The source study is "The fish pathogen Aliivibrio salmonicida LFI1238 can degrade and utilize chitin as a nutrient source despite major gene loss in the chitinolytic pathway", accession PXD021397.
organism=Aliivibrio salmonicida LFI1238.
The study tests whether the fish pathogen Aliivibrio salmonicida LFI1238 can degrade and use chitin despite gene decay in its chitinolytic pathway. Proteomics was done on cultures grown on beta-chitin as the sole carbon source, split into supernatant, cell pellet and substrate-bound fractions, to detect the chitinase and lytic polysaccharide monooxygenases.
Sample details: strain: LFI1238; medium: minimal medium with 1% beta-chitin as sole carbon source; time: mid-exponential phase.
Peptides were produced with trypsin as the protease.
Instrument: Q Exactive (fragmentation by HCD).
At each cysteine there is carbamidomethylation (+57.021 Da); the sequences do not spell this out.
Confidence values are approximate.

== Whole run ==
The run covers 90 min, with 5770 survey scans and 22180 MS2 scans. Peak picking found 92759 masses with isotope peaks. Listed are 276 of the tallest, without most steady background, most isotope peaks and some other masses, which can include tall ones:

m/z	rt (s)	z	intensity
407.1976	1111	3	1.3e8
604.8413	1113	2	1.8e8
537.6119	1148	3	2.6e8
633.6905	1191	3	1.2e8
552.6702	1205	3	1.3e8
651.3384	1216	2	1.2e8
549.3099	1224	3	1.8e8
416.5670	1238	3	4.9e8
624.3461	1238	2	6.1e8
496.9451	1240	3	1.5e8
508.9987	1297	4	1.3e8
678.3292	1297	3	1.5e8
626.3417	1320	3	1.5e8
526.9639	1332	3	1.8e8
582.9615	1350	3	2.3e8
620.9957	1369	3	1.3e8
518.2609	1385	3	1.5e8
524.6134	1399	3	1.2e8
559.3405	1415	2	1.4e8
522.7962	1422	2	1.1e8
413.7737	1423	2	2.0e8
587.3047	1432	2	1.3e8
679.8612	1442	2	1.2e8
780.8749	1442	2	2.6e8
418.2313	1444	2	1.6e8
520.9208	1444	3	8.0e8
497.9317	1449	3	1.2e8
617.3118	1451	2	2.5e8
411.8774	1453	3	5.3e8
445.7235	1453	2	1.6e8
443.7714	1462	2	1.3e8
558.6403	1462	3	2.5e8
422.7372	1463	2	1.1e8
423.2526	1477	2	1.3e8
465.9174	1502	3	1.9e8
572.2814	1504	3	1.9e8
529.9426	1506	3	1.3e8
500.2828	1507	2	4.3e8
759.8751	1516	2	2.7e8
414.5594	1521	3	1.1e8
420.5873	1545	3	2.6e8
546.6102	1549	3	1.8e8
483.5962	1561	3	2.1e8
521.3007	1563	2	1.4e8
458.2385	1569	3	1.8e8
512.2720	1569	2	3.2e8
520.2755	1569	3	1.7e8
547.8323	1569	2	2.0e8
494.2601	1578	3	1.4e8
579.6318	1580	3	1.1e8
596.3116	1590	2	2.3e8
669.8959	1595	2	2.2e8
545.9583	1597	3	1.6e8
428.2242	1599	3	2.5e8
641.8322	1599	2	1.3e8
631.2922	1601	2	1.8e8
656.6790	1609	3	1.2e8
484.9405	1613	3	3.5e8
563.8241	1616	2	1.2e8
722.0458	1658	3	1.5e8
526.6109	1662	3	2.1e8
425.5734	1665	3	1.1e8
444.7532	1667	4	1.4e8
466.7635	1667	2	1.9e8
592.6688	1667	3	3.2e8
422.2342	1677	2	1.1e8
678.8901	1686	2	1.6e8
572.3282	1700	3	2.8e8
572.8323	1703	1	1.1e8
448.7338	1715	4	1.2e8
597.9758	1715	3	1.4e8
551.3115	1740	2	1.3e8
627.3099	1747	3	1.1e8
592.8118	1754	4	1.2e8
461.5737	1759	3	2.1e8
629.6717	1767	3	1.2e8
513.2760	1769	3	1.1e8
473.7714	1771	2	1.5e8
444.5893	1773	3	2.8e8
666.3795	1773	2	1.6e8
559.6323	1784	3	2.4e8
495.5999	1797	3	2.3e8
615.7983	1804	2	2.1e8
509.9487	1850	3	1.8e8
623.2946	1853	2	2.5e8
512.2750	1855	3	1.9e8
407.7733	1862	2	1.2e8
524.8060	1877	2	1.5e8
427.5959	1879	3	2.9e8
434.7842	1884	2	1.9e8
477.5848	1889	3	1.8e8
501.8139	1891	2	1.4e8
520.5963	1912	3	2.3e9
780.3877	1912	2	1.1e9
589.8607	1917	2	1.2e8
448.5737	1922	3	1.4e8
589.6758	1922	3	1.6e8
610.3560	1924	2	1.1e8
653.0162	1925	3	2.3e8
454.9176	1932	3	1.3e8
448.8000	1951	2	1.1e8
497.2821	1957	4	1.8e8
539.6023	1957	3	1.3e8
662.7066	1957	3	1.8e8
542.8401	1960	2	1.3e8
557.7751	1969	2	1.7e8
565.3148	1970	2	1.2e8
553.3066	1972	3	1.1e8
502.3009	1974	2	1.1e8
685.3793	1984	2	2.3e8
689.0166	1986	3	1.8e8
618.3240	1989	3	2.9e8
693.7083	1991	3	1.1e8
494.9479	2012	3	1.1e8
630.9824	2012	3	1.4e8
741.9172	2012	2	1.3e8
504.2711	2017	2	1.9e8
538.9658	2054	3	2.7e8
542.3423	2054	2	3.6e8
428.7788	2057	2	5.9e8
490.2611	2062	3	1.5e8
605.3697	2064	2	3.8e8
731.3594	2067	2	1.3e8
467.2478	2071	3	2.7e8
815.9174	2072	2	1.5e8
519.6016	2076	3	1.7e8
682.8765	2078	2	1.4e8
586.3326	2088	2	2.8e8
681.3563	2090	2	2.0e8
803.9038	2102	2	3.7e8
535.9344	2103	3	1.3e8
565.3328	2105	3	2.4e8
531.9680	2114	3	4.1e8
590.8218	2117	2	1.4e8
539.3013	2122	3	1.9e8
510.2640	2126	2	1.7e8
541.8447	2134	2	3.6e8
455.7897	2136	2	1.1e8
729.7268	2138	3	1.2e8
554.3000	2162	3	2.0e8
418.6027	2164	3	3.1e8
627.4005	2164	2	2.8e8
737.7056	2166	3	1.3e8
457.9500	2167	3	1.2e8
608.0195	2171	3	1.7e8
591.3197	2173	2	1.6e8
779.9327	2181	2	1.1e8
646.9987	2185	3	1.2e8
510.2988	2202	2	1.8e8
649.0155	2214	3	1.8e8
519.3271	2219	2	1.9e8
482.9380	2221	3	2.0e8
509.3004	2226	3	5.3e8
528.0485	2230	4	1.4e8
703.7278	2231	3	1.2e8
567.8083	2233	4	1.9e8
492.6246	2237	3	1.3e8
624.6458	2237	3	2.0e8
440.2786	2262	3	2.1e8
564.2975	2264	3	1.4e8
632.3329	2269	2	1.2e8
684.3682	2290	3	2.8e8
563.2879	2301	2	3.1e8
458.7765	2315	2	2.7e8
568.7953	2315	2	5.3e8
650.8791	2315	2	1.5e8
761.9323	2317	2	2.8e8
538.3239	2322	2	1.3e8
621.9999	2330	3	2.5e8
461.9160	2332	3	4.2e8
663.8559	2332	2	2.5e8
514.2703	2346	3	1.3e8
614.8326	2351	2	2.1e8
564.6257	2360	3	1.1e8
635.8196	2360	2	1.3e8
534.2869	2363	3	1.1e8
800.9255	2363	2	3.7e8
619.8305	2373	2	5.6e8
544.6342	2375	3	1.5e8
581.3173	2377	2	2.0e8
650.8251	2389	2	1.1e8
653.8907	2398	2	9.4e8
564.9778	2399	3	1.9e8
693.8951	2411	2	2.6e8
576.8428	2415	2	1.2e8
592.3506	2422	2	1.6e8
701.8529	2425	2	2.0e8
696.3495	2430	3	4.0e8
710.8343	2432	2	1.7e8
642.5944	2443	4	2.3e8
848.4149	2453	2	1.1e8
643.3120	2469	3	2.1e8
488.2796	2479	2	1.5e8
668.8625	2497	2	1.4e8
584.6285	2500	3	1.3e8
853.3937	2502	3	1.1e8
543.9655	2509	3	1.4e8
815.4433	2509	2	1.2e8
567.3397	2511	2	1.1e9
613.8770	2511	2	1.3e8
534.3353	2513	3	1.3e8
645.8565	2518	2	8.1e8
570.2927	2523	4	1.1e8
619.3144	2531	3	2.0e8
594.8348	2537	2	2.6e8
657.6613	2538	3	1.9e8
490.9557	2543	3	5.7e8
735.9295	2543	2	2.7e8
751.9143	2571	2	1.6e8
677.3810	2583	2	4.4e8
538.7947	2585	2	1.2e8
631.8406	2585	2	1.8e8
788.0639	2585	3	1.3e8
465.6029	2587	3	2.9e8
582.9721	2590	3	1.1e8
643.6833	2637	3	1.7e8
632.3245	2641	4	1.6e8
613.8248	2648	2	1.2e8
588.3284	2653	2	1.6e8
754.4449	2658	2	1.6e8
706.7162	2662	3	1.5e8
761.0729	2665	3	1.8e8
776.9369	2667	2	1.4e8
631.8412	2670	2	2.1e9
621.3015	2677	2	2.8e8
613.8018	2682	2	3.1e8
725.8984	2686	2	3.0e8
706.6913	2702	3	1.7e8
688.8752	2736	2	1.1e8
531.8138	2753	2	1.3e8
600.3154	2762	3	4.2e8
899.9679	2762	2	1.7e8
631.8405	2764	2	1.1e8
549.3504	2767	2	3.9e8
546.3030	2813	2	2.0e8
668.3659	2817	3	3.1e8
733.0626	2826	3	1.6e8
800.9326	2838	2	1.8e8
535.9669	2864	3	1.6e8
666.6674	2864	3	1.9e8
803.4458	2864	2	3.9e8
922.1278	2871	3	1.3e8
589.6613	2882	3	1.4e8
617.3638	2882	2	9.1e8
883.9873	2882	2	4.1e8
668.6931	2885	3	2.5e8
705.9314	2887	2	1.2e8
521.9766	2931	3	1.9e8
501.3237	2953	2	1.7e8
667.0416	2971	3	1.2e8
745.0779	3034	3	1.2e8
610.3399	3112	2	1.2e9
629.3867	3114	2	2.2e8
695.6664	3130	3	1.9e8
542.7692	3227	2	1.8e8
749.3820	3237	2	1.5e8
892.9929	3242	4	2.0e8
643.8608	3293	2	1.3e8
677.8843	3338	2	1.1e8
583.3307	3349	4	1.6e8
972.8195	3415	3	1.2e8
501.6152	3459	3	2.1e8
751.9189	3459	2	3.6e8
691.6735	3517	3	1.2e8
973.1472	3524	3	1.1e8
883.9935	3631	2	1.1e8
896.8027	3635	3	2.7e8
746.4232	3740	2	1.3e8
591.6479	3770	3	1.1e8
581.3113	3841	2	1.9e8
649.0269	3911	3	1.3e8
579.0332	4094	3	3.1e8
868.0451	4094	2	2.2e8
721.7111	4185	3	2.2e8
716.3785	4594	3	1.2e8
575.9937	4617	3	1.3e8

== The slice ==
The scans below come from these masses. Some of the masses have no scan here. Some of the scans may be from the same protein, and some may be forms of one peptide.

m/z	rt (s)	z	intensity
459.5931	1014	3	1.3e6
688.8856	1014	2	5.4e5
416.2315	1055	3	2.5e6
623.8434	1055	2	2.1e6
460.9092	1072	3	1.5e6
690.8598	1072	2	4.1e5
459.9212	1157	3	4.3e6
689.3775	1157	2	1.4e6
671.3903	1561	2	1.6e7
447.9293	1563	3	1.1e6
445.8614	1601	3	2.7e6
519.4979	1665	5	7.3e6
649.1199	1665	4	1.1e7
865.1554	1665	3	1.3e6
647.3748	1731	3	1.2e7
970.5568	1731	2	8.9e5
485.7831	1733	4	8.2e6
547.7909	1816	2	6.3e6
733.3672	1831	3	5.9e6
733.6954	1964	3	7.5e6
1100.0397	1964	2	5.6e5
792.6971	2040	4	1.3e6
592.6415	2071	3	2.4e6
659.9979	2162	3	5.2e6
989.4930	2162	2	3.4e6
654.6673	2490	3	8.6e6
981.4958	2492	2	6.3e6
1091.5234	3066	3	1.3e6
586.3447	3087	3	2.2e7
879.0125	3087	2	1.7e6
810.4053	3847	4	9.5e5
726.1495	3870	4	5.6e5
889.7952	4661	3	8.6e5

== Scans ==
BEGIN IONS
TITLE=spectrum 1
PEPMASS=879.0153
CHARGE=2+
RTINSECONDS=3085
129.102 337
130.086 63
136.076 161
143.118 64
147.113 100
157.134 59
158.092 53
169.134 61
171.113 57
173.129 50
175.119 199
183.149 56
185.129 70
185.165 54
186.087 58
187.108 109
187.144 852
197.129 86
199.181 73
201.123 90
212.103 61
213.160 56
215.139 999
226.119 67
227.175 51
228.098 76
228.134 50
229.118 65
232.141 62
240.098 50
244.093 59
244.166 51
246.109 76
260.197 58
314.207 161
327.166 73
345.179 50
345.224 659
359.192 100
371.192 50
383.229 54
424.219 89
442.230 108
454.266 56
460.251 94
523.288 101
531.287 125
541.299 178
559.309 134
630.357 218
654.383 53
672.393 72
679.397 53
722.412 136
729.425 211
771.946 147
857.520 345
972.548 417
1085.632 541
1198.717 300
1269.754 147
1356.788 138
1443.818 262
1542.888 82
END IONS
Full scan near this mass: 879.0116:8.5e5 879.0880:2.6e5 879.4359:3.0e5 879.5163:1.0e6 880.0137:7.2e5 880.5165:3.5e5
Sequence: TLVSSAIIDKVVADLGR
Confidence: 0.99
Labelled peaks: 143.118: int(VA-CO), 157.134: int(AI-CO), 158.092: y1-NH3, 171.113: int(VA), 175.119: y1, 185.129: int(AI), 185.165: int(LV-CO), 187.108: int(VS), 187.144: a2, 197.129: b2-H2O, 199.181: int(II-CO), 201.123: int(ID-CO), 213.160: int(LV), 215.139: b2, 227.175: int(II), 228.098: int(SSA-H2O), 229.118: int(ID), 232.141: y2, 246.109: int(SSA), 314.207: b3, 345.179: int(VSSA), 345.224: y3, 359.192: int(SSAI), 383.229: b4-H2O, 460.251: y4, 531.287: y5, 541.299: b6-H2O, 559.309: b6, 630.357: y6, 654.383: b7-H2O, 672.393: b7, 722.412: y14++, 729.425: y7, 771.946: y15++, 857.520: y8, 972.548: y9, 1085.632: y10, 1198.717: y11, 1269.754: y12, 1356.788: y13, 1443.818: y14, 1542.888: y15

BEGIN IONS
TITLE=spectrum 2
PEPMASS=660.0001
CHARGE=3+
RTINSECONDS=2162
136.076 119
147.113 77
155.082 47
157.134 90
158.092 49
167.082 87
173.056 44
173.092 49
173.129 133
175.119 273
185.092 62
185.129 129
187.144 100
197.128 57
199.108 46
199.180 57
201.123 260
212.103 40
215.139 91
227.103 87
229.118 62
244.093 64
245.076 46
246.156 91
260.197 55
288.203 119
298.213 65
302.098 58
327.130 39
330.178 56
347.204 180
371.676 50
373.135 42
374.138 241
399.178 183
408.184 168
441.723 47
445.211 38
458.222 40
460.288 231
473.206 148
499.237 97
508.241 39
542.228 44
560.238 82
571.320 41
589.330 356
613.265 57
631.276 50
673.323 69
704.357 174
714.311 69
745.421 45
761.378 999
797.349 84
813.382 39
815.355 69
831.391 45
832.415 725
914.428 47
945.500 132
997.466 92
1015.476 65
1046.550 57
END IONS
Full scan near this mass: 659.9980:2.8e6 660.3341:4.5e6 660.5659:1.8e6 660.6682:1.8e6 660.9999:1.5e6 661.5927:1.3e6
Sequence: LSPEM[+15.9949]VSATTLAGDEITAR
Confidence: 0.99
Labelled peaks: 155.082: int(AT-H2O), 157.134: int(LA-CO), 158.092: y1-NH3, 167.082: int(SP-H2O), 173.056: int(GD), 173.092: int(AT), 173.129: a2, 175.119: y1, 185.092: int(SP), 185.129: int(LA), 187.144: int(TL-CO), 197.128: int(TL-H2O), 199.108: int(PE-CO), 201.123: b2, 215.139: int(TL), 227.103: int(PE), 244.093: int(AGD), 245.076: int(DE), 246.156: y2, 302.098: int(GDE), 330.178: y3-NH3, 347.204: y3, 373.135: int(AGDE), 374.138: int(PEM[+15.9949]), 460.288: y4, 473.206: int(PEM[+15.9949]V), 560.238: int(PEM[+15.9949]VS), 571.320: y5-H2O, 589.330: y5, 631.276: int(PEM[+15.9949]VSA), 673.323: b6, 704.357: y6, 761.378: y7, 813.382: b8-H2O, 831.391: b8, 832.415: y8, 914.428: b9-H2O, 945.500: y9, 1015.476: b10-H2O, 1046.550: y10

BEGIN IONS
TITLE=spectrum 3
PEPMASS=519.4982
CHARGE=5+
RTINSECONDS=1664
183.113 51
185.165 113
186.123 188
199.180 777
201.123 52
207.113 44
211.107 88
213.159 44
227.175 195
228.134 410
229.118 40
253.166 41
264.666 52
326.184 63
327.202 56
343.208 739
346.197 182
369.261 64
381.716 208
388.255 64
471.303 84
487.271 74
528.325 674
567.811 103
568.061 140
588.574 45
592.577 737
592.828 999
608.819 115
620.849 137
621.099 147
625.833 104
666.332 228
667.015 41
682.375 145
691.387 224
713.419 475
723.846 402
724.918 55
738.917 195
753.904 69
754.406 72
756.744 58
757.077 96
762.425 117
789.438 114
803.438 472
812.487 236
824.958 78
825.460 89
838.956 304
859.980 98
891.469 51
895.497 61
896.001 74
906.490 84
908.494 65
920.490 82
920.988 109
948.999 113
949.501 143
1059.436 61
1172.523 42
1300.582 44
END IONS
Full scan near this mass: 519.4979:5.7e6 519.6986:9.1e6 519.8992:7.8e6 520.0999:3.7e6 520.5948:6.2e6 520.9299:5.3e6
Sequence: LIVIRPQGQEGREILEAYGKPAR
Confidence: 0.99
Labelled peaks: 199.180: a2, 227.175: b2, 264.666: y5++, 326.184: y3-NH3, 343.208: y3, 346.197: y6++, 369.261: int(VIR), 381.716: y7++, 471.303: y4, 487.271: y13+++, 528.325: y5, 667.015: y18+++, 691.387: y6, 738.917: b13++, 756.744: y20+++, 757.077: y20+++ iso1, 762.425: y7, 891.469: y8

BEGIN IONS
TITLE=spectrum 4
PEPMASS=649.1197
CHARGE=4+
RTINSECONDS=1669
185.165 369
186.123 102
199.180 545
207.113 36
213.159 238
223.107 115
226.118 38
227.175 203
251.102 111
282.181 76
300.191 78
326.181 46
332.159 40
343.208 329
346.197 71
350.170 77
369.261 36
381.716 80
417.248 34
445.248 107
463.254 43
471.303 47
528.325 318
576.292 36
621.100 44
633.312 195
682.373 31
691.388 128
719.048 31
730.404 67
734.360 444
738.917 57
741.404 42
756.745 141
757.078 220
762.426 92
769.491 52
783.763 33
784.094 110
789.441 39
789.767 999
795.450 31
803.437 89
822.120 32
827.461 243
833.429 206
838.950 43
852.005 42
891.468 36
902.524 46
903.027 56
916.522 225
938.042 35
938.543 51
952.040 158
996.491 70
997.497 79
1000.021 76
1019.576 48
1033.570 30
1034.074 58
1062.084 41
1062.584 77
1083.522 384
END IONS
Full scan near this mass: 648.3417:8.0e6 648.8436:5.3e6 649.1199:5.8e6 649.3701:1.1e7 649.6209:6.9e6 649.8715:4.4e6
The same neutral mass as scan 3, in a different charge state and at about the same time. Shared peaks include scan 3's y4, y5, y6, y6++, y7, y7++, y8 and y20+++.
Sequence: LIVIRPQGQEGREILEAYGKPAR
Confidence: 0.99
Labelled peaks: 185.165: int(IV-CO), 186.123: int(GK), 199.180: a2, 213.159: int(IV), 226.118: int(PQ), 227.175: b2, 326.181: y3-NH3, 343.208: y3, 346.197: y6++, 369.261: int(VIR), 381.716: y7++, 471.303: y4, 528.325: y5, 691.388: y6, 719.048: y19+++, 730.404: y13++, 738.917: b13++, 756.745: y20+++, 757.078: y20+++ iso1, 762.426: y7, 789.767: y21+++, 827.461: y22+++, 852.005: b15++, 891.468: y8, 916.522: b16++, 952.040: b17++, 1000.021: y18++, 1033.570: b18++, 1034.074: b18++ iso1, 1062.084: b19++, 1062.584: b19++ iso1

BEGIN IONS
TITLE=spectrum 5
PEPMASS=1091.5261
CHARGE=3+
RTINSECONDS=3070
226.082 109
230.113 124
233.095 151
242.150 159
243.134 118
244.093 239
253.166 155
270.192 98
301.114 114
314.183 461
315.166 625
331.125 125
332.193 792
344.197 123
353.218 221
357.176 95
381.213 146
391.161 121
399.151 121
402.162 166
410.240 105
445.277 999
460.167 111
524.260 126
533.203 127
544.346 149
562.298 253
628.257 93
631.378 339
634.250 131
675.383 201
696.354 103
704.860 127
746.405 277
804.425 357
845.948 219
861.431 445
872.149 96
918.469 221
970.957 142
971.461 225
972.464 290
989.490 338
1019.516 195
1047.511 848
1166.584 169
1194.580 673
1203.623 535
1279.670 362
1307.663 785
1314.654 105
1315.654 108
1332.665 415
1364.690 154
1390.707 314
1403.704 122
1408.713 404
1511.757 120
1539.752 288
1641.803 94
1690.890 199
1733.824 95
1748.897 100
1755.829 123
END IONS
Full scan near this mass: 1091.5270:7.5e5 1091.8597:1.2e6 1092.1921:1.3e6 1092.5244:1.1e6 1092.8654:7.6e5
Sequence: LRYELENEFLTMTDNAELTQDDSVIQGK
Confidence: 0.99
Labelled peaks: 226.082: int(EN-H2O), 230.113: int(TQ), 233.095: int(TM), 242.150: int(IQ), 243.134: int(EL), 244.093: int(EN), 253.166: b2-NH3, 270.192: b2, 301.114: int(DNA), 314.183: y3-H2O, 315.166: y3-NH3, 331.125: int(TDN), 332.193: y3, 357.176: int(LEN), 391.161: int(NEF), 402.162: int(TDNA), 445.277: y4, 460.167: int(TQDD), 524.260: b8++, 544.346: y5, 562.298: b4, 631.378: y6, 675.383: b5, 704.860: b11++, 746.405: y7, 804.425: b6, 861.431: y8, 918.469: b7, 970.957: b16++, 971.461: b16++ iso1, 972.464: y9-NH3, 989.490: y9, 1019.516: a8, 1047.511: b8, 1166.584: a9, 1194.580: b9, 1203.623: y11, 1279.670: a10, 1307.663: b10, 1314.654: y12-H2O, 1315.654: y12-H2O iso1, 1332.665: y12, 1390.707: b11-H2O, 1403.704: y13, 1408.713: b11, 1511.757: a12, 1539.752: b12, 1733.824: y16, 1755.829: b14

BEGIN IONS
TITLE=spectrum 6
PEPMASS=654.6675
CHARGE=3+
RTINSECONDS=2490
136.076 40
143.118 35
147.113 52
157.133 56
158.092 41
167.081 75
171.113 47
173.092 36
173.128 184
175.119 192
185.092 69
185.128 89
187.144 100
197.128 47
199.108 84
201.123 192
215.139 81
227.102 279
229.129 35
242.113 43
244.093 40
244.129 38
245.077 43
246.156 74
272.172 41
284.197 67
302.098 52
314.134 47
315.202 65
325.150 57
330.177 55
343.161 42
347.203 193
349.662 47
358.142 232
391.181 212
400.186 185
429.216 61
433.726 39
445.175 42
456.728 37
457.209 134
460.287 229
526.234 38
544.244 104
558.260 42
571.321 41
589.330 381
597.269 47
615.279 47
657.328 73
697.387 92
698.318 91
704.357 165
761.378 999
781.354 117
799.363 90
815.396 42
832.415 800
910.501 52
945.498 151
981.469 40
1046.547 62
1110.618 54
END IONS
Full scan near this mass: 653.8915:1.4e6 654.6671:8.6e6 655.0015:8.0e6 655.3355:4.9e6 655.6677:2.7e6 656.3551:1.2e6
Relative to scan 2, this peptide measures about 16.00 Da lighter. The peaks in common include scan 2's y3, y4, y5, y6, y7, y8, y9 and y10. Moved by the same mass: scan 2's b6 to 657.328, b8 to 815.396.
Sequence: LSPEMVSATTLAGDEITAR
Confidence: 0.99
Labelled peaks: 157.133: int(LA-CO), 158.092: y1-NH3, 167.081: int(SP-H2O), 173.092: int(AT), 173.128: a2, 175.119: y1, 185.092: int(SP), 185.128: int(LA), 187.144: int(TL-CO), 197.128: int(TL-H2O), 199.108: int(PE-CO), 201.123: b2, 215.139: int(TL), 227.102: int(PE), 229.129: y2-NH3, 244.093: int(AGD), 245.077: int(DE), 246.156: y2, 302.098: int(GDE), 314.134: int(SPE), 330.177: y3-NH3, 347.203: y3, 358.142: int(PEM), 445.175: int(SPEM), 457.209: int(PEMV), 460.287: y4, 544.244: int(PEMVS), 558.260: b5, 571.321: y5-H2O, 589.330: y5, 615.279: int(PEMVSA), 657.328: b6, 704.357: y6, 761.378: y7, 815.396: b8, 832.415: y8, 945.498: y9, 1046.547: y10

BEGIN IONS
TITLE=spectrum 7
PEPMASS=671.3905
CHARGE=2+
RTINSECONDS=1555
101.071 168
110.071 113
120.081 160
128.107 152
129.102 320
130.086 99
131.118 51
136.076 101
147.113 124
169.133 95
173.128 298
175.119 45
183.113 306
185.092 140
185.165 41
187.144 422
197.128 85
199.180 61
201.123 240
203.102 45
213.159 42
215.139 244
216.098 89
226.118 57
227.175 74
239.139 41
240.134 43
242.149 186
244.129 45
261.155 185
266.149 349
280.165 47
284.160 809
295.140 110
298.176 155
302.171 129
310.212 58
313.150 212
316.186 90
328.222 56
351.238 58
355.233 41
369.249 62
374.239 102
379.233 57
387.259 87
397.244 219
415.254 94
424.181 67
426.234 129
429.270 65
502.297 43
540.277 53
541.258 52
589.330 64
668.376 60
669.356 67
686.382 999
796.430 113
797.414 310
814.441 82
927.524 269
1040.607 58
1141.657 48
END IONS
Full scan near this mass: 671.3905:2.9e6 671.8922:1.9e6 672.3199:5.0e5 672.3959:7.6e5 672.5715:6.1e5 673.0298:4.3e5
Sequence: VTTILQPSQLNK
Confidence: 0.99
Labelled peaks: 101.071: imm. Q, 129.102: y1-H2O, 130.086: y1-NH3, 147.113: y1, 173.128: a2, 183.113: b2-H2O, 185.092: int(PS), 187.144: int(TI-CO), 197.128: int(TI-H2O), 199.180: int(IL-CO), 201.123: b2, 203.102: int(TT), 215.139: int(TI), 216.098: int(SQ), 226.118: int(QP), 227.175: int(IL), 242.149: int(LQ), 244.129: y2-NH3, 261.155: y2, 284.160: b3-H2O, 295.140: int(QPS-H2O), 298.176: int(TTI-H2O), 302.171: b3, 310.212: int(TIL-H2O), 313.150: int(QPS), 316.186: int(TTI), 328.222: int(TIL), 355.233: int(ILQ), 374.239: y3, 387.259: a4, 397.244: b4-H2O, 415.254: b4, 426.234: int(LQPS), 429.270: int(TTIL), 502.297: y4, 540.277: int(PSQLN), 589.330: y5, 668.376: y6-H2O, 669.356: y6-NH3, 686.382: y6, 796.430: y7-H2O, 797.414: y7-NH3, 814.441: y7, 927.524: y8, 1040.607: y9, 1141.657: y10

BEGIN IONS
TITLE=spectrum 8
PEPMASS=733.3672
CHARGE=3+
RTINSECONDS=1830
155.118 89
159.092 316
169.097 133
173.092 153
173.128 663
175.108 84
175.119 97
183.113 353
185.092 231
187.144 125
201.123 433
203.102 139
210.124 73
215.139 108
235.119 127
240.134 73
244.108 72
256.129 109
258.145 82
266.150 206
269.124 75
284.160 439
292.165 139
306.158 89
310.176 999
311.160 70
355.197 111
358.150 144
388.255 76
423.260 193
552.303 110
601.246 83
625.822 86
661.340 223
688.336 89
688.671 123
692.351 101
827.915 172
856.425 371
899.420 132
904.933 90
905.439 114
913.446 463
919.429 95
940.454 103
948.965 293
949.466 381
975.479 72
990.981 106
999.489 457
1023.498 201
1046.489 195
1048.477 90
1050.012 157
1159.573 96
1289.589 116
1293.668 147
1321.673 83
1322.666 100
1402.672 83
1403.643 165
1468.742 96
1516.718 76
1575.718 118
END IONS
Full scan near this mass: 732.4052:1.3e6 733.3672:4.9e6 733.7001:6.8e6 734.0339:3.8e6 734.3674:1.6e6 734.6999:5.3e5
Sequence: VTTANGWFAARPSGTEEIYK
Confidence: 0.99
Labelled peaks: 159.092: imm. W, 173.092: int(TA), 173.128: a2, 175.108: int(TT-CO), 183.113: b2-H2O, 185.092: int(PS), 201.123: b2, 203.102: int(TT), 244.108: int(GW), 284.160: b3-H2O, 292.165: y2-H2O, 310.176: y2, 355.197: b4-H2O, 358.150: int(NGW), 423.260: y3, 552.303: y4, 601.246: int(PSGTEE), 625.822: y11++, 661.340: y12++, 827.915: y14++, 856.425: y15++, 904.933: y16-NH3++, 905.439: y16-NH3++ iso1, 913.446: y16++, 940.454: y17-NH3++, 948.965: y17++, 949.466: y17++ iso1, 990.981: y18-NH3++, 999.489: y18++, 1023.498: y9, 1050.012: y19++, 1321.673: y12, 1322.666: y12 iso1, 1468.742: y13

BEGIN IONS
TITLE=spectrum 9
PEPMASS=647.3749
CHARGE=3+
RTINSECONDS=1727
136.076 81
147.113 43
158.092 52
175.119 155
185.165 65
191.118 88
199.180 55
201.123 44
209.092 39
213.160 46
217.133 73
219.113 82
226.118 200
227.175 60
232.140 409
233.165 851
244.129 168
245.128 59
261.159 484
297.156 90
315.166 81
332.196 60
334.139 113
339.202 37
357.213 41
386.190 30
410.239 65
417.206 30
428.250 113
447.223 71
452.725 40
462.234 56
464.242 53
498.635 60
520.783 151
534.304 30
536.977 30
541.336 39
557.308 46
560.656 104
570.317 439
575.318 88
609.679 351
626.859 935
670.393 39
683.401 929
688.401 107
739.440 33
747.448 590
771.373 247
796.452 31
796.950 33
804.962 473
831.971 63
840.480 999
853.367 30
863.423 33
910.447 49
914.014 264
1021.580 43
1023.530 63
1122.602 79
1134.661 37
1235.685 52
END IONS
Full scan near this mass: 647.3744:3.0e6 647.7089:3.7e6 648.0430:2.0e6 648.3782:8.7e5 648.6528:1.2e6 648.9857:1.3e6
Sequence: IFADKLIVIRPQGQEGR
Confidence: 0.99
Labelled peaks: 158.092: y1-NH3, 175.119: y1, 185.165: int(IV-CO), 191.118: int(FA-CO), 199.180: int(LI-CO), 213.160: int(IV), 219.113: int(FA), 226.118: int(PQ), 227.175: int(LI), 232.140: y2, 233.165: a2, 244.129: int(DK), 261.159: b2, 315.166: int(ADK), 332.196: b3, 334.139: int(FAD), 357.213: int(DKL), 386.190: y7++, 428.250: int(ADKL), 447.223: b4, 462.234: int(FADK), 464.242: y8++, 520.783: y9++, 536.977: y14+++, 557.308: b5-H2O, 560.656: y15+++, 570.317: y10++, 575.318: b5, 609.679: y16+++, 626.859: y11++, 670.393: b6-H2O, 683.401: y12++, 688.401: b6, 747.448: y13++, 771.373: y7, 796.452: y14-NH3++, 796.950: y14-NH3++ iso1, 804.962: y14++, 831.971: y15-NH3++, 840.480: y15++, 910.447: y8-NH3, 914.014: y16++, 1023.530: y9-NH3, 1122.602: y10-NH3, 1235.685: y11-NH3

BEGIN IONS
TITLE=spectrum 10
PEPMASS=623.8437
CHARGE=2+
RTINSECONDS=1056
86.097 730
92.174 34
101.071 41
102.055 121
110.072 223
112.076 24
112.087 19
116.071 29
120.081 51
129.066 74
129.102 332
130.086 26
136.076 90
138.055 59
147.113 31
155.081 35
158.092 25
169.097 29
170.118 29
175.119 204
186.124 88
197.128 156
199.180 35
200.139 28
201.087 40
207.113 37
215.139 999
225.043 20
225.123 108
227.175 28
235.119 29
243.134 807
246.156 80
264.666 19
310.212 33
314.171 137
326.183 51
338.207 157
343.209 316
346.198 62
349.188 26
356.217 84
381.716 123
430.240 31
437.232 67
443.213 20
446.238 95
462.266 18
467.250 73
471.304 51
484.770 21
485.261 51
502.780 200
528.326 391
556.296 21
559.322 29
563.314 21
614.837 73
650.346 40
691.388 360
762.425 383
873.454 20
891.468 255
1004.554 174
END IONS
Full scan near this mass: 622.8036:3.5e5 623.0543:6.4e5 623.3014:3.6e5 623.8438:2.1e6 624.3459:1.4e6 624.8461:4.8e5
Compared with scan 4, this peptide measures about 1346.78 Da lighter. Recurring here: scan 4's y3, y4, y5, y6, y6++, y7, y7++ and y8.
Sequence: EILEAYGKPAR
Confidence: 0.99
Labelled peaks: 86.097: imm. L/I, 102.055: a1, 112.087: imm. R-NH3, 136.076: imm. Y, 158.092: y1-NH3, 169.097: int(PA), 175.119: y1, 186.124: int(GK), 199.180: int(IL-CO), 201.087: int(EA), 215.139: a2, 225.123: b2-H2O, 227.175: int(IL), 243.134: b2, 246.156: y2, 264.666: y5++, 314.171: int(LEA), 326.183: y3-NH3, 338.207: b3-H2O, 343.209: y3, 346.198: y6++, 349.188: int(YGK), 356.217: b3, 381.716: y7++, 437.232: y8-H2O++, 446.238: y8++, 467.250: b4-H2O, 471.304: y4, 485.261: b4, 502.780: y9++, 528.326: y5, 556.296: b5, 559.322: y10++, 614.837: p-H2O++, 691.388: y6, 762.425: y7, 873.454: y8-H2O, 891.468: y8, 1004.554: y9

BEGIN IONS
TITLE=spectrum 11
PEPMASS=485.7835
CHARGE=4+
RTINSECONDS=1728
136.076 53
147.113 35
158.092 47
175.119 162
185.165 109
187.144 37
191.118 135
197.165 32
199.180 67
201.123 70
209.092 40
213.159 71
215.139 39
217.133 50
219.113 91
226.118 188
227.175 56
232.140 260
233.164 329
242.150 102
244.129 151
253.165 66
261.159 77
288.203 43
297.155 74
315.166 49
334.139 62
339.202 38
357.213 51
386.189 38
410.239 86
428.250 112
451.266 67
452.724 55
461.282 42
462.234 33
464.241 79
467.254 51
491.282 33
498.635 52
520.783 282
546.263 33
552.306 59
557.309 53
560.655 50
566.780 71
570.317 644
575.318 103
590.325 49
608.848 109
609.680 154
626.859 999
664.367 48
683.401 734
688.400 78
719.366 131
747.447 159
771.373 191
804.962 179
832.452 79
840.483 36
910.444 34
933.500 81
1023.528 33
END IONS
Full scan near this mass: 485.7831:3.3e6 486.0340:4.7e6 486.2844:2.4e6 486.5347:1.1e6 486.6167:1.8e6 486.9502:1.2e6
The same neutral mass as scan 9, at another charge and at about the same time. Shared peaks include scan 9's y10++, y11++, y12++, y13++, y14++, y15++, y15+++ and y16+++.
Sequence: IFADKLIVIRPQGQEGR
Confidence: 0.99
Labelled peaks: 158.092: y1-NH3, 175.119: y1, 185.165: int(IV-CO), 191.118: int(FA-CO), 199.180: int(LI-CO), 213.159: int(IV), 219.113: int(FA), 226.118: int(PQ), 227.175: int(LI), 232.140: y2, 233.164: a2, 244.129: int(DK), 261.159: b2, 315.166: int(ADK), 334.139: int(FAD), 357.213: int(DKL), 386.189: y7++, 428.250: int(ADKL), 462.234: int(FADK), 464.241: y8++, 498.635: y13+++, 520.783: y9++, 546.263: y5, 557.309: b5-H2O, 560.655: y15+++, 570.317: y10++, 575.318: b5, 609.680: y16+++, 626.859: y11++, 683.401: y12++, 688.400: b6, 747.447: y13++, 771.373: y7, 804.962: y14++, 840.483: y15++, 910.444: y8-NH3, 1023.528: y9-NH3

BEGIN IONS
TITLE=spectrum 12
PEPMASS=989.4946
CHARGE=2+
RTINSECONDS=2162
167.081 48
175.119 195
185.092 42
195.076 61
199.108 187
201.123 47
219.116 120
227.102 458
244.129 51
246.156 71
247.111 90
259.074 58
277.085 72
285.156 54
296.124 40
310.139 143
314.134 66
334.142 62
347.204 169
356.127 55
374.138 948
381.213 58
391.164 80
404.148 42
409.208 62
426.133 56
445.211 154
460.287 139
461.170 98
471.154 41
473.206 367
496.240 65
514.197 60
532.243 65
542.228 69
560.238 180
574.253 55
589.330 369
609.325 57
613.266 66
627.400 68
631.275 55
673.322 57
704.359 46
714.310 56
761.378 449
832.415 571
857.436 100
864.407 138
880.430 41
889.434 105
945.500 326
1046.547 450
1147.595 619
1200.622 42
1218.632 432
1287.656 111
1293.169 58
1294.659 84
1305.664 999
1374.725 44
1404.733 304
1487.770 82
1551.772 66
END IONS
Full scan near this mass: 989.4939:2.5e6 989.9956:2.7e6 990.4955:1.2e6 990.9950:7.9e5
The same neutral mass as scan 2, in a different charge state and at about the same time. Shared peaks include scan 2's y3, y4, y5, y6, y7, y8, y9 and y10.
Sequence: LSPEM[+15.9949]VSATTLAGDEITAR
Confidence: 0.99
Labelled peaks: 167.081: int(SP-H2O), 175.119: y1, 185.092: int(SP), 199.108: int(PE-CO), 201.123: b2, 219.116: int(M[+15.9949]V-CO), 227.102: int(PE), 246.156: y2, 247.111: int(M[+15.9949]V), 259.074: int(EM[+15.9949]-H2O), 277.085: int(EM[+15.9949]), 296.124: int(SPE-H2O), 314.134: int(SPE), 334.142: int(M[+15.9949]VS), 347.204: y3, 356.127: int(PEM[+15.9949]-H2O), 374.138: int(PEM[+15.9949]), 409.208: b4-H2O, 460.287: y4, 461.170: int(SPEM[+15.9949]), 473.206: int(PEM[+15.9949]V), 560.238: int(PEM[+15.9949]VS), 574.253: b5, 589.330: y5, 609.325: b6-CH4SO, 631.275: int(PEM[+15.9949]VSA), 673.322: b6, 704.359: y6, 761.378: y7, 832.415: y8, 857.436: y17-CH4SO++, 880.430: y17-H2O++, 889.434: y17++, 945.500: y9, 1046.547: y10, 1147.595: y11, 1200.622: y12-H2O, 1218.632: y12, 1287.656: y13-H2O, 1305.664: y13, 1404.733: y14, 1487.770: y15-CH4SO, 1551.772: y15

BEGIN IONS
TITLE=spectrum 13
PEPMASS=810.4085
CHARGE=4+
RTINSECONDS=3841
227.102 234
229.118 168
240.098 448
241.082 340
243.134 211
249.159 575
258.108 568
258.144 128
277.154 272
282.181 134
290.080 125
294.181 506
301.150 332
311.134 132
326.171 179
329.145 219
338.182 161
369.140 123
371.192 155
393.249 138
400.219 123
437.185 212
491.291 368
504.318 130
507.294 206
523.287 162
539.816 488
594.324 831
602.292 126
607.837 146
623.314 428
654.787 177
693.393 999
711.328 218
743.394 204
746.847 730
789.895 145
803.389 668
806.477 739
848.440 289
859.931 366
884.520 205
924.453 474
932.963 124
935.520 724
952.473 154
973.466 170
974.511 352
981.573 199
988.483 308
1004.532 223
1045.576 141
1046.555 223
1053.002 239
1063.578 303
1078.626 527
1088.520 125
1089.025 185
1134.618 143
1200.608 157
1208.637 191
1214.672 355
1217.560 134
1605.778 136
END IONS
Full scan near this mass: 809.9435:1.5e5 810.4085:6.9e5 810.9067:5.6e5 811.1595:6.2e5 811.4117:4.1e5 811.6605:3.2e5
Sequence: IYCESFKGADHLALIEQEAQEIVSNVFK
Confidence: 0.99
Labelled peaks: 240.098: int(EQ-H2O), 243.134: int(IE), 249.159: a2, 258.108: int(EQ), 277.154: b2, 290.080: int(CE), 294.181: y2, 301.150: int(VSN), 311.134: int(QEA-H2O), 329.145: int(QEA), 371.192: int(IEQ), 393.249: y3, 400.219: int(VSNV), 437.185: b3, 507.294: y4, 523.287: y9-H2O++, 594.324: y5, 654.787: b11++, 693.393: y6, 711.328: b12++, 746.847: b13++, 803.389: b14++, 806.477: y7, 859.931: b15++, 924.453: b16++, 935.520: y8, 988.483: b17++, 1045.576: y9-H2O, 1046.555: y9-NH3, 1053.002: b18++, 1063.578: y9, 1088.520: b19++, 1089.025: b19++ iso1, 1134.618: y10, 1605.778: b14

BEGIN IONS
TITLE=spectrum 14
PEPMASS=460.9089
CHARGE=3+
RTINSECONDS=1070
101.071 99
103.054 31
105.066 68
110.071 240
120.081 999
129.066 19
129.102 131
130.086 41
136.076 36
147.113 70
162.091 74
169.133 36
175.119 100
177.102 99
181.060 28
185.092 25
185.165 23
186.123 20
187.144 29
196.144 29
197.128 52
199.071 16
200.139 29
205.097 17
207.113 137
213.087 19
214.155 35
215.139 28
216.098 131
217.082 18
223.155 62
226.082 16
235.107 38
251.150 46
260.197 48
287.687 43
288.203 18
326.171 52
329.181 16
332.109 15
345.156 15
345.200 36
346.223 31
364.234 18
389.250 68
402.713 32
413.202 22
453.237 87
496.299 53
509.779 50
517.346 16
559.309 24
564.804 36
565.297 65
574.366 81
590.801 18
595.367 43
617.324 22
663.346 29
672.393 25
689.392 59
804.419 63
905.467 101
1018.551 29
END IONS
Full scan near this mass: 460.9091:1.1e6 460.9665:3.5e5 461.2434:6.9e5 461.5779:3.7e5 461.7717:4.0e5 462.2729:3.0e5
Sequence: FSQLTDDGKTLR
Confidence: 0.99
Labelled peaks: 101.071: imm. Q, 120.081: imm. F, 175.119: y1, 186.123: y3-H2O++, 187.144: int(LT-CO), 197.128: int(LT-H2O), 199.071: int(TD-H2O), 207.113: a2, 215.139: int(LT), 216.098: int(SQ), 217.082: int(TD), 235.107: b2, 287.687: y5++, 288.203: y2, 329.181: int(SQL), 332.109: int(TDD), 345.156: b3-H2O, 345.200: y6++, 389.250: y3, 402.713: y7++, 453.237: y8++, 509.779: y9++, 517.346: y4, 564.804: y10-H2O++, 565.297: y10-NH3++, 574.366: y5, 617.324: y11++, 689.392: y6, 804.419: y7, 905.467: y8, 1018.551: y9
Probably co-isolated: HILPSDIK [z=2] - 147.113: y1, 251.150: b2, 260.197: y2, 364.234: b3, 559.309: y5, 663.346: b6, 672.393: y6

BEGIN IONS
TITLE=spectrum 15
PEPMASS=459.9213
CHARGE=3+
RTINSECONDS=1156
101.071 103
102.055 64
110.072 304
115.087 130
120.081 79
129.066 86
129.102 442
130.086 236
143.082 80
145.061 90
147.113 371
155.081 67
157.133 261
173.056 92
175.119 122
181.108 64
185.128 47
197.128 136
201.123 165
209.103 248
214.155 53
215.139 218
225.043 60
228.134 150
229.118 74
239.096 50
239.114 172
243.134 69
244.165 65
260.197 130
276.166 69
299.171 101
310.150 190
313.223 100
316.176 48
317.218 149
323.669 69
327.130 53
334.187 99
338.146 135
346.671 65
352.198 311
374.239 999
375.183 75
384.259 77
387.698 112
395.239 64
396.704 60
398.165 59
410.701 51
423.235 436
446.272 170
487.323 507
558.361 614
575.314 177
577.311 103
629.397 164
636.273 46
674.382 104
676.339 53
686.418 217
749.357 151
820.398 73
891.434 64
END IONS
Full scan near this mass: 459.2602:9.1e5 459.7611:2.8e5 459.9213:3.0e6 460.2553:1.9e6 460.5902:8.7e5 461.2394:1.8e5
Sequence: LTHAPGN[+0.9840]GAAIGGLK
Confidence: 0.98
Labelled peaks: 101.071: int(GA-CO), 110.072: imm. H, 115.087: int(AA-CO), 129.066: int(GA), 129.102: y1-H2O, 130.086: y1-NH3, 143.082: int(AA), 145.061: int(GN[+0.9840]-CO), 147.113: y1, 155.081: int(PG), 157.133: int(AI-CO), 173.056: int(GN[+0.9840]), 181.108: int(HA-CO), 185.128: int(AI), 197.128: b2-H2O, 209.103: int(HA), 215.139: b2, 228.134: int(IGG), 239.114: int(TH), 244.165: y5++, 260.197: y2, 299.171: int(AIGG), 310.150: int(THA), 317.218: y3, 327.130: int(PGN[+0.9840]G), 334.187: b3-H2O, 346.671: b7++, 352.198: b3, 374.239: y4, 375.183: b8++, 395.239: a4, 398.165: int(PGN[+0.9840]GA), 410.701: b9++, 423.235: b4, 487.323: y5, 558.361: y6, 577.311: b6, 629.397: y7, 686.418: y8, 749.357: b8, 820.398: b9, 891.434: b10

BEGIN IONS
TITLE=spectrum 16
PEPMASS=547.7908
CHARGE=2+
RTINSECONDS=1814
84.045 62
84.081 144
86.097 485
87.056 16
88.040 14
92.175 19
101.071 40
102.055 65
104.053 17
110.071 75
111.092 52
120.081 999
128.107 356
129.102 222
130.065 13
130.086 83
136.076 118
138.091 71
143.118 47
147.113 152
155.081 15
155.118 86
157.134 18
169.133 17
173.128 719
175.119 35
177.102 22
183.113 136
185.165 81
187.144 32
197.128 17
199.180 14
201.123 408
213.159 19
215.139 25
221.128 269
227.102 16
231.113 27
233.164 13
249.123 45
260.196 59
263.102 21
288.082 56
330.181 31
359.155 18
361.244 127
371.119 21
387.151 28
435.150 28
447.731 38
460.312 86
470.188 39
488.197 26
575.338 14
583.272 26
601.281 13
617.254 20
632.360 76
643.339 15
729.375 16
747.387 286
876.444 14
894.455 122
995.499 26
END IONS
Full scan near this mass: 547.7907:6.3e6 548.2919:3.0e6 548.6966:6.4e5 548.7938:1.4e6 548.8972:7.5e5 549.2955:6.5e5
Sequence: VTFN[+0.9840]GDVTLK
Confidence: 0.99
Labelled peaks: 84.081: imm. K-NH3, 86.097: imm. L/I, 88.040: imm. D, 120.081: imm. F, 129.102: y1-H2O, 130.086: y1-NH3, 147.113: y1, 173.128: a2, 183.113: b2-H2O, 187.144: int(TL-CO), 197.128: int(TL-H2O), 201.123: b2, 215.139: int(TL), 221.128: int(TF-CO), 231.113: int(TF-H2O), 249.123: int(TF), 260.196: y2, 263.102: int(FN[+0.9840]), 288.082: int(N[+0.9840]GD), 330.181: b3-H2O, 361.244: y3, 387.151: int(N[+0.9840]GDV), 435.150: int(FN[+0.9840]GD), 447.731: y8++, 460.312: y4, 575.338: y5, 617.254: b6-H2O, 632.360: y6, 729.375: y7-H2O, 747.387: y7, 876.444: y8-H2O, 894.455: y8, 995.499: y9

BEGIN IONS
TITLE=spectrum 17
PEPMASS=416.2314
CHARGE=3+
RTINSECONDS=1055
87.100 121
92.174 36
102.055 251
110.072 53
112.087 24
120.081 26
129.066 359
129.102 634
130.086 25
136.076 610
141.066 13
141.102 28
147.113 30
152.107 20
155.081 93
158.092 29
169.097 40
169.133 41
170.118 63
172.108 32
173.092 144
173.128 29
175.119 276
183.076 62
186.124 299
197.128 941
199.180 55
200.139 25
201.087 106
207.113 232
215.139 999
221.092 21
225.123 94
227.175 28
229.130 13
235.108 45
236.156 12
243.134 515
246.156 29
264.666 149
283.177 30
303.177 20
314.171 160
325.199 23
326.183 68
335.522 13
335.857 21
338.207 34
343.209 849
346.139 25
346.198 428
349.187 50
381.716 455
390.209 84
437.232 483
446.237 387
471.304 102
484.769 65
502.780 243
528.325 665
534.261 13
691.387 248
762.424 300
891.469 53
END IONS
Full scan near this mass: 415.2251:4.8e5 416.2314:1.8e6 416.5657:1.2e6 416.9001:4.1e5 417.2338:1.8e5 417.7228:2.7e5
Same neutral mass as scan 10, in a different charge state and at about the same time. Recurring here: that scan's y5++, y6, y6++, y7, y7++, y8, y8++ and y9++.
Sequence: EILEAYGKPAR
Confidence: 0.99
Labelled peaks: 102.055: a1, 112.087: imm. R-NH3, 136.076: imm. Y, 141.102: int(PA-CO), 158.092: y1-NH3, 169.097: int(PA), 172.108: y3++, 173.092: int(EA-CO), 175.119: y1, 183.076: int(EA-H2O), 186.124: int(GK), 199.180: int(IL-CO), 201.087: int(EA), 207.113: int(AY-CO), 215.139: a2, 221.092: int(YG), 225.123: b2-H2O, 227.175: int(IL), 229.130: y2-NH3, 235.108: int(AY), 236.156: y4++, 243.134: b2, 246.156: y2, 264.666: y5++, 283.177: int(GKP), 314.171: int(LEA), 325.199: y3-H2O, 326.183: y3-NH3, 335.522: y9+++, 338.207: b3-H2O, 343.209: y3, 346.198: y6++, 349.187: int(YGK), 381.716: y7++, 437.232: y8-H2O++, 446.237: y8++, 471.304: y4, 502.780: y9++, 528.325: y5, 691.387: y6, 762.424: y7, 891.469: y8

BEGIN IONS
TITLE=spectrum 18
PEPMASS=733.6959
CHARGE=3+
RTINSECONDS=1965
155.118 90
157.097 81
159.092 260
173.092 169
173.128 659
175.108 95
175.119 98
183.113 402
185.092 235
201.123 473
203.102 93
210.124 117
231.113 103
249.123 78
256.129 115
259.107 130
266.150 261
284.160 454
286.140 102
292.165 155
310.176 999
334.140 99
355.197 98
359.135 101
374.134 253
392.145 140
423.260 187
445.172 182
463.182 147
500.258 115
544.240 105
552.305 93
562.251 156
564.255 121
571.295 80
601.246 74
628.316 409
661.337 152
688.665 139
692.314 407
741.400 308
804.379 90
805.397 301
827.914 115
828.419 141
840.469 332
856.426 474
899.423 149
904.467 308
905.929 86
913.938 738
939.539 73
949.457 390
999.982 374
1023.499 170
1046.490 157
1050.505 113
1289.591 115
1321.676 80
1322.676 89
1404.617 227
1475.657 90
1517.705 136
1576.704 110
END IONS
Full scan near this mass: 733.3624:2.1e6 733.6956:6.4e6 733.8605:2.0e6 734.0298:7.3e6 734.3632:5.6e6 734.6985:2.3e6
Relative to scan 8, the neutral mass is about 0.99 Da heavier. Shared peaks include that scan's y2, y3, y4, y9, y12, y12++, y14++ and y15++. Moved by the same mass, divided by the ion's charge: that scan's y16++ to 913.938, y18++ to 999.982, y19++ to 1050.505.
Sequence: VTTAN[+0.9840]GWFAARPSGTEEIYK
Confidence: 0.99
Labelled peaks: 157.097: int(PS-CO), 159.092: imm. W, 173.092: int(TA), 173.128: a2, 175.108: int(TT-CO), 183.113: b2-H2O, 185.092: int(PS), 201.123: b2, 203.102: int(TT), 284.160: b3-H2O, 292.165: y2-H2O, 310.176: y2, 355.197: b4-H2O, 359.135: int(N[+0.9840]GW), 423.260: y3, 552.305: y4, 601.246: int(PSGTEE), 628.316: b12-H2O++, 661.337: y12++, 827.914: y14++, 828.419: y14++ iso1, 856.426: y15++, 913.938: y16++, 999.982: y18++, 1023.499: y9, 1050.505: y19++, 1321.676: y12, 1322.676: y12 iso1

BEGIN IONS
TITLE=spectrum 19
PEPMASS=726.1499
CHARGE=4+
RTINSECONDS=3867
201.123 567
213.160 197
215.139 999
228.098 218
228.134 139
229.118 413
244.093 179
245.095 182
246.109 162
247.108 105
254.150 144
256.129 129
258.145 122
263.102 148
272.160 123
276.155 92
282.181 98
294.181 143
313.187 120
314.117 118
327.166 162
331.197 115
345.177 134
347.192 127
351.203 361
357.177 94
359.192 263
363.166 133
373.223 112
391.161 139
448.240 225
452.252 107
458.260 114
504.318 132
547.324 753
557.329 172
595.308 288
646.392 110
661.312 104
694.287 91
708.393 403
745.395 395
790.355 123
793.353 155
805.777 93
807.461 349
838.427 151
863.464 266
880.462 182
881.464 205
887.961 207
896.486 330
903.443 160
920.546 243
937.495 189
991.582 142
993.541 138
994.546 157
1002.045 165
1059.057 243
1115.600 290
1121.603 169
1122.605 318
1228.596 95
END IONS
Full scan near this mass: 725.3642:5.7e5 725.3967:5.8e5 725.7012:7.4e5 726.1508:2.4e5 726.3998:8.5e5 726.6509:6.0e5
Sequence: TLVSSAIIDKVVADLGRDLCEVPVGFK
Confidence: 0.90
Labelled peaks: 215.139: b2, 228.098: int(SSA-H2O), 246.109: int(SSA), 254.150: int(PVG), 272.160: int(SAI), 294.181: y2, 345.177: int(VSSA), 351.203: y3, 357.177: int(ADLG), 359.192: int(SSAI), 547.324: y5, 646.392: y6, 745.395: y13++, 838.427: y15++, 863.464: y24+++, 887.961: y16++, 896.486: y25+++, 937.495: y17++, 1059.057: y19++, 1115.600: y20++
Probably co-isolated: QYAPM[+15.9949]SVFDQALVIFTAEK [z=3] - 276.155: y2, 347.192: y3, 363.166: b3, 448.240: y4, 595.308: y5, 694.287: b6, 708.393: y6, 793.353: b7, 807.461: y7, 920.546: y8, 991.582: y9

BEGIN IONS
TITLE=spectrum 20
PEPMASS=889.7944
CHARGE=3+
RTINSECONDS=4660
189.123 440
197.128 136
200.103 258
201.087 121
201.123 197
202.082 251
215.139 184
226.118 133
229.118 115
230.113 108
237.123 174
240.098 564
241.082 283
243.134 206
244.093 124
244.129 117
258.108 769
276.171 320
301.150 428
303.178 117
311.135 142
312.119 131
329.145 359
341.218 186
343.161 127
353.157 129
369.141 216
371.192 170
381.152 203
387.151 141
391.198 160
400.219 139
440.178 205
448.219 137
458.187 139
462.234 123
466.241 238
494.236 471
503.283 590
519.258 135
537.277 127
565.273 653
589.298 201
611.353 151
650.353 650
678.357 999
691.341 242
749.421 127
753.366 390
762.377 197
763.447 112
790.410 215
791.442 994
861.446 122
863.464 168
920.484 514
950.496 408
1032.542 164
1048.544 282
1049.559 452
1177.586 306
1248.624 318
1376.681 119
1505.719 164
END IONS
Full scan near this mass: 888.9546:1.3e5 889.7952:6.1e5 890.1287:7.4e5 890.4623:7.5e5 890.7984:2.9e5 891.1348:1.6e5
Sequence: GADHLALIEQEAQEIVSNVFKDAGL
Confidence: 0.99
Labelled peaks: 189.123: y2, 200.103: int(AQ), 201.087: int(EA), 202.082: int(SN), 215.139: int(IE-CO), 230.113: int(EQ-CO), 240.098: int(EQ-H2O), 243.134: int(IE), 244.093: b3, 244.129: int(KD), 258.108: int(EQ), 276.171: int(FK), 301.150: int(VSN), 311.135: int(QEA-H2O), 329.145: int(QEA), 353.157: a4, 369.141: int(EQE-H2O), 371.192: int(IEQ), 381.152: b4, 387.151: int(EQE), 391.198: int(FKD), 400.219: int(VSNV), 448.219: int(SNVF), 458.187: int(EQEA), 462.234: int(FKDA), 466.241: a5, 494.236: b5, 503.283: y5, 537.277: a6, 565.273: b6, 589.298: b11++, 650.353: y6, 678.357: b7, 749.421: y7, 753.366: b14++, 763.447: a8, 791.442: b8, 863.464: y8, 920.484: b9, 950.496: y9, 1032.542: y10-NH3, 1048.544: b10, 1049.559: y10, 1177.586: b11, 1248.624: b12, 1376.681: b13, 1505.719: b14

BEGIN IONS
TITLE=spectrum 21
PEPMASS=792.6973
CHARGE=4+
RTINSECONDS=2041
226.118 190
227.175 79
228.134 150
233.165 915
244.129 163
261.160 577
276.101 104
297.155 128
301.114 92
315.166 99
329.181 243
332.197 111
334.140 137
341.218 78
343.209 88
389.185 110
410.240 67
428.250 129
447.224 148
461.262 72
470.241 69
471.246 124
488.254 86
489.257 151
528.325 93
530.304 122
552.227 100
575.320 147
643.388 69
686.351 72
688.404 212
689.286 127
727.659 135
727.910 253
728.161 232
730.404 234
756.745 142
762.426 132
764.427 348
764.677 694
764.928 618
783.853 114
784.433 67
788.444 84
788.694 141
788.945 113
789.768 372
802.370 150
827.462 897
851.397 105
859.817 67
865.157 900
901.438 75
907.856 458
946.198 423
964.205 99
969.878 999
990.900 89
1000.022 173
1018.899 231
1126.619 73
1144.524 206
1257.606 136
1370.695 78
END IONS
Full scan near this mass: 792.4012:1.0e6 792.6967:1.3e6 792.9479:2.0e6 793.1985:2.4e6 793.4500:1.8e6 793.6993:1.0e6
Against scan 3, this peptide measures about 574.31 Da heavier. The peaks in common include scan 3's y3, y5, y7 and y20+++.
Sequence: IFADKLIVIRPQGQEGREILEAYGKPAR
Confidence: 0.90
Labelled peaks: 226.118: int(PQ), 227.175: int(LI), 233.165: a2, 244.129: int(DK), 261.160: b2, 315.166: int(ADK), 332.197: b3, 334.140: int(FAD), 343.209: y3, 428.250: int(ADKL), 447.224: b4, 528.325: y5, 575.320: b5, 688.404: b6, 727.659: y26++++, 727.910: y26++++ iso1, 728.161: y26++++ iso2, 730.404: y13++, 756.745: y20+++, 762.426: y7, 764.427: y27++++, 764.677: y27++++ iso1, 764.928: y27++++ iso2, 788.444: p-NH3++++, 788.694: p-NH3++++ iso1, 788.945: p-NH3++++ iso2, 789.768: y21+++, 827.462: y22+++, 865.157: y23+++, 907.856: y24+++, 946.198: y25+++, 969.878: y26+++, 1000.022: y18++, 1018.899: y27+++

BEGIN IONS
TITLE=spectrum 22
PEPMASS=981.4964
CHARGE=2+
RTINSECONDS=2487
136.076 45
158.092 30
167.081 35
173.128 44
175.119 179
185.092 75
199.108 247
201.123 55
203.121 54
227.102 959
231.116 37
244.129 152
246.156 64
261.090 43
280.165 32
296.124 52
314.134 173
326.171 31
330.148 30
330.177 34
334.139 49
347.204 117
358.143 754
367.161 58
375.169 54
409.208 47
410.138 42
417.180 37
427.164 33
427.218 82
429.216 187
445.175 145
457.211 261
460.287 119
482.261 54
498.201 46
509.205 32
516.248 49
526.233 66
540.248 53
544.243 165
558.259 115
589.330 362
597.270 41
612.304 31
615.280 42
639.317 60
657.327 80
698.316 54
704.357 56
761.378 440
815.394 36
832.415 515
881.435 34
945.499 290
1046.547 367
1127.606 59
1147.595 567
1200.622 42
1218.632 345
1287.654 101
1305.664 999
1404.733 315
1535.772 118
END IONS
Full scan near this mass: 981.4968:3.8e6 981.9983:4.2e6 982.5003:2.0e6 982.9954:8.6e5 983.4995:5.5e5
The same neutral mass as scan 6, at another charge and at about the same time. Shared peaks include scan 6's y3, y4, y5, y6, y7, y8, y9 and y10.
Sequence: LSPEMVSATTLAGDEITAR
Confidence: 0.99
Labelled peaks: 158.092: y1-NH3, 167.081: int(SP-H2O), 173.128: a2, 175.119: y1, 185.092: int(SP), 199.108: int(PE-CO), 201.123: b2, 203.121: int(MV-CO), 227.102: int(PE), 231.116: int(MV), 246.156: y2, 261.090: int(EM), 280.165: b3-H2O, 296.124: int(SPE-H2O), 314.134: int(SPE), 330.177: y3-NH3, 347.204: y3, 358.143: int(PEM), 409.208: b4-H2O, 427.218: b4, 445.175: int(SPEM), 457.211: int(PEMV), 460.287: y4, 540.248: b5-H2O, 544.243: int(PEMVS), 558.259: b5, 589.330: y5, 615.280: int(PEMVSA), 639.317: b6-H2O, 657.327: b6, 704.357: y6, 761.378: y7, 815.394: b8, 832.415: y8, 881.435: y17++, 945.499: y9, 1046.547: y10, 1147.595: y11, 1200.622: y12-H2O, 1218.632: y12, 1287.654: y13-H2O, 1305.664: y13, 1404.733: y14, 1535.772: y15

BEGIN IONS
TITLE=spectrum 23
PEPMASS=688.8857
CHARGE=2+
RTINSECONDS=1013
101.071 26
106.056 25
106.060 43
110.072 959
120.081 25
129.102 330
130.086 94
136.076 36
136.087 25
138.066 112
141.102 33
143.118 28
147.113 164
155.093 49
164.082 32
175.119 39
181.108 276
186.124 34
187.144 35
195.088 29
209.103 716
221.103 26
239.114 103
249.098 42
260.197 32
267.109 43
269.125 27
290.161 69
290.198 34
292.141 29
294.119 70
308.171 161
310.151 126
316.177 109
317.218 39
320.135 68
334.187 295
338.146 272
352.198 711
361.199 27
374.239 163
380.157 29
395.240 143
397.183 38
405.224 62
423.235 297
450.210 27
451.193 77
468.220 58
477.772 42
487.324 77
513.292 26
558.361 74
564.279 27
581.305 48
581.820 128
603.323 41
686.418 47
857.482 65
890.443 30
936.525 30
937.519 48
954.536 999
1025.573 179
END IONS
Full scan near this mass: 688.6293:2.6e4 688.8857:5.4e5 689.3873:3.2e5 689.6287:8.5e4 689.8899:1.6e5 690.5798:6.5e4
Relative to scan 15, the neutral mass is about 0.99 Da lighter. Shared peaks include scan 15's b4, y1, y2, y3, y4, y5, y6 and y8. Moved by the same mass: scan 15's b10 to 890.443.
Sequence: LTHAPGNGAAIGGLK
Confidence: 0.99
Labelled peaks: 110.072: imm. H, 129.102: y1-H2O, 130.086: y1-NH3, 147.113: y1, 181.108: int(HA-CO), 187.144: a2, 209.103: int(HA), 221.103: int(TH-H2O), 239.114: int(TH), 260.197: y2, 269.125: int(PGN), 292.141: int(THA-H2O), 310.151: int(THA), 317.218: y3, 334.187: b3-H2O, 352.198: b3, 374.239: y4, 395.240: a4, 397.183: int(PGNGA), 405.224: b4-H2O, 423.235: b4, 468.220: int(PGNGAA), 477.772: y11++, 487.324: y5, 513.292: y12++, 558.361: y6, 581.820: y13++, 686.418: y8, 857.482: y10, 890.443: b10, 954.536: y11, 1025.573: y12

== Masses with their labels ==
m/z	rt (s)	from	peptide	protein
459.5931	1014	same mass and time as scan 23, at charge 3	LTHAPGNGAAIGGLK	pgm
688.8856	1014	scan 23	LTHAPGNGAAIGGLK	pgm
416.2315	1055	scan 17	EILEAYGKPAR	lptA
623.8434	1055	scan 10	EILEAYGKPAR	lptA
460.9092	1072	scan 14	FSQLTDDGKTLR	lptA
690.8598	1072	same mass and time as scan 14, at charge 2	FSQLTDDGKTLR	lptA
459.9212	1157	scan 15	LTHAPGN[+0.9840]GAAIGGLK	pgm
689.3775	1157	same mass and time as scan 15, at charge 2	LTHAPGN[+0.9840]GAAIGGLK	pgm
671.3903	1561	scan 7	VTTILQPSQLNK	lptA
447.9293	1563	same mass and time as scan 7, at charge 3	VTTILQPSQLNK	lptA
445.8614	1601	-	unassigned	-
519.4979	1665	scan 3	LIVIRPQGQEGREILEAYGKPAR	lptA
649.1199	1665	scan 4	LIVIRPQGQEGREILEAYGKPAR	lptA
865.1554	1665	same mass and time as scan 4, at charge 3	LIVIRPQGQEGREILEAYGKPAR	lptA
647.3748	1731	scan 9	IFADKLIVIRPQGQEGR	lptA
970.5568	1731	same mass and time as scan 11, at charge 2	IFADKLIVIRPQGQEGR	lptA
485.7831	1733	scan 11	IFADKLIVIRPQGQEGR	lptA
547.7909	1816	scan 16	VTFN[+0.9840]GDVTLK	lptA
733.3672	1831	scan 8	VTTANGWFAARPSGTEEIYK	pgm
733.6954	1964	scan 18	VTTAN[+0.9840]GWFAARPSGTEEIYK	pgm
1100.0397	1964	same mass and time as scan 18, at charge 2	VTTAN[+0.9840]GWFAARPSGTEEIYK	pgm
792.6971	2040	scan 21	IFADKLIVIRPQGQEGREILEAYGKPAR	lptA
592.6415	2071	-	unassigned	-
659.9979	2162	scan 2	LSPEM[+15.9949]VSATTLAGDEITAR	pgm
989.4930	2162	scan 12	LSPEM[+15.9949]VSATTLAGDEITAR	pgm
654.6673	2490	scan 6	LSPEMVSATTLAGDEITAR	pgm
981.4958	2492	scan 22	LSPEMVSATTLAGDEITAR	pgm
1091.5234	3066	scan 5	LRYELENEFLTMTDNAELTQDDSVIQGK	lptA
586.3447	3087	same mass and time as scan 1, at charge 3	TLVSSAIIDKVVADLGR	pgm
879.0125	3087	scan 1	TLVSSAIIDKVVADLGR	pgm
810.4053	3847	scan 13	IYCESFKGADHLALIEQEAQEIVSNVFK	pgm
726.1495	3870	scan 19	TLVSSAIIDKVVADLGRDLCEVPVGFK	pgm
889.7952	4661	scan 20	GADHLALIEQEAQEIVSNVFKDAGL	pgm

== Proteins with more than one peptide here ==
- Scans 1, 2, 6, 8, 12, 13, 15, 18, 19, 20, 22 and 23: 7 peptides of Phosphoglucomutase (pgm, B6EHM4). These scans cover residues 348-374 and 463-548 of its 548 residues.
- Scans 3, 4, 5, 7, 9, 10, 11, 14, 16, 17 and 21: 8 peptides of Lipopolysaccharide export system protein LptA (lptA, B6EMA4). These scans cover residues 45-54, 60-99, 105-132 and 153-164 of its 166 residues.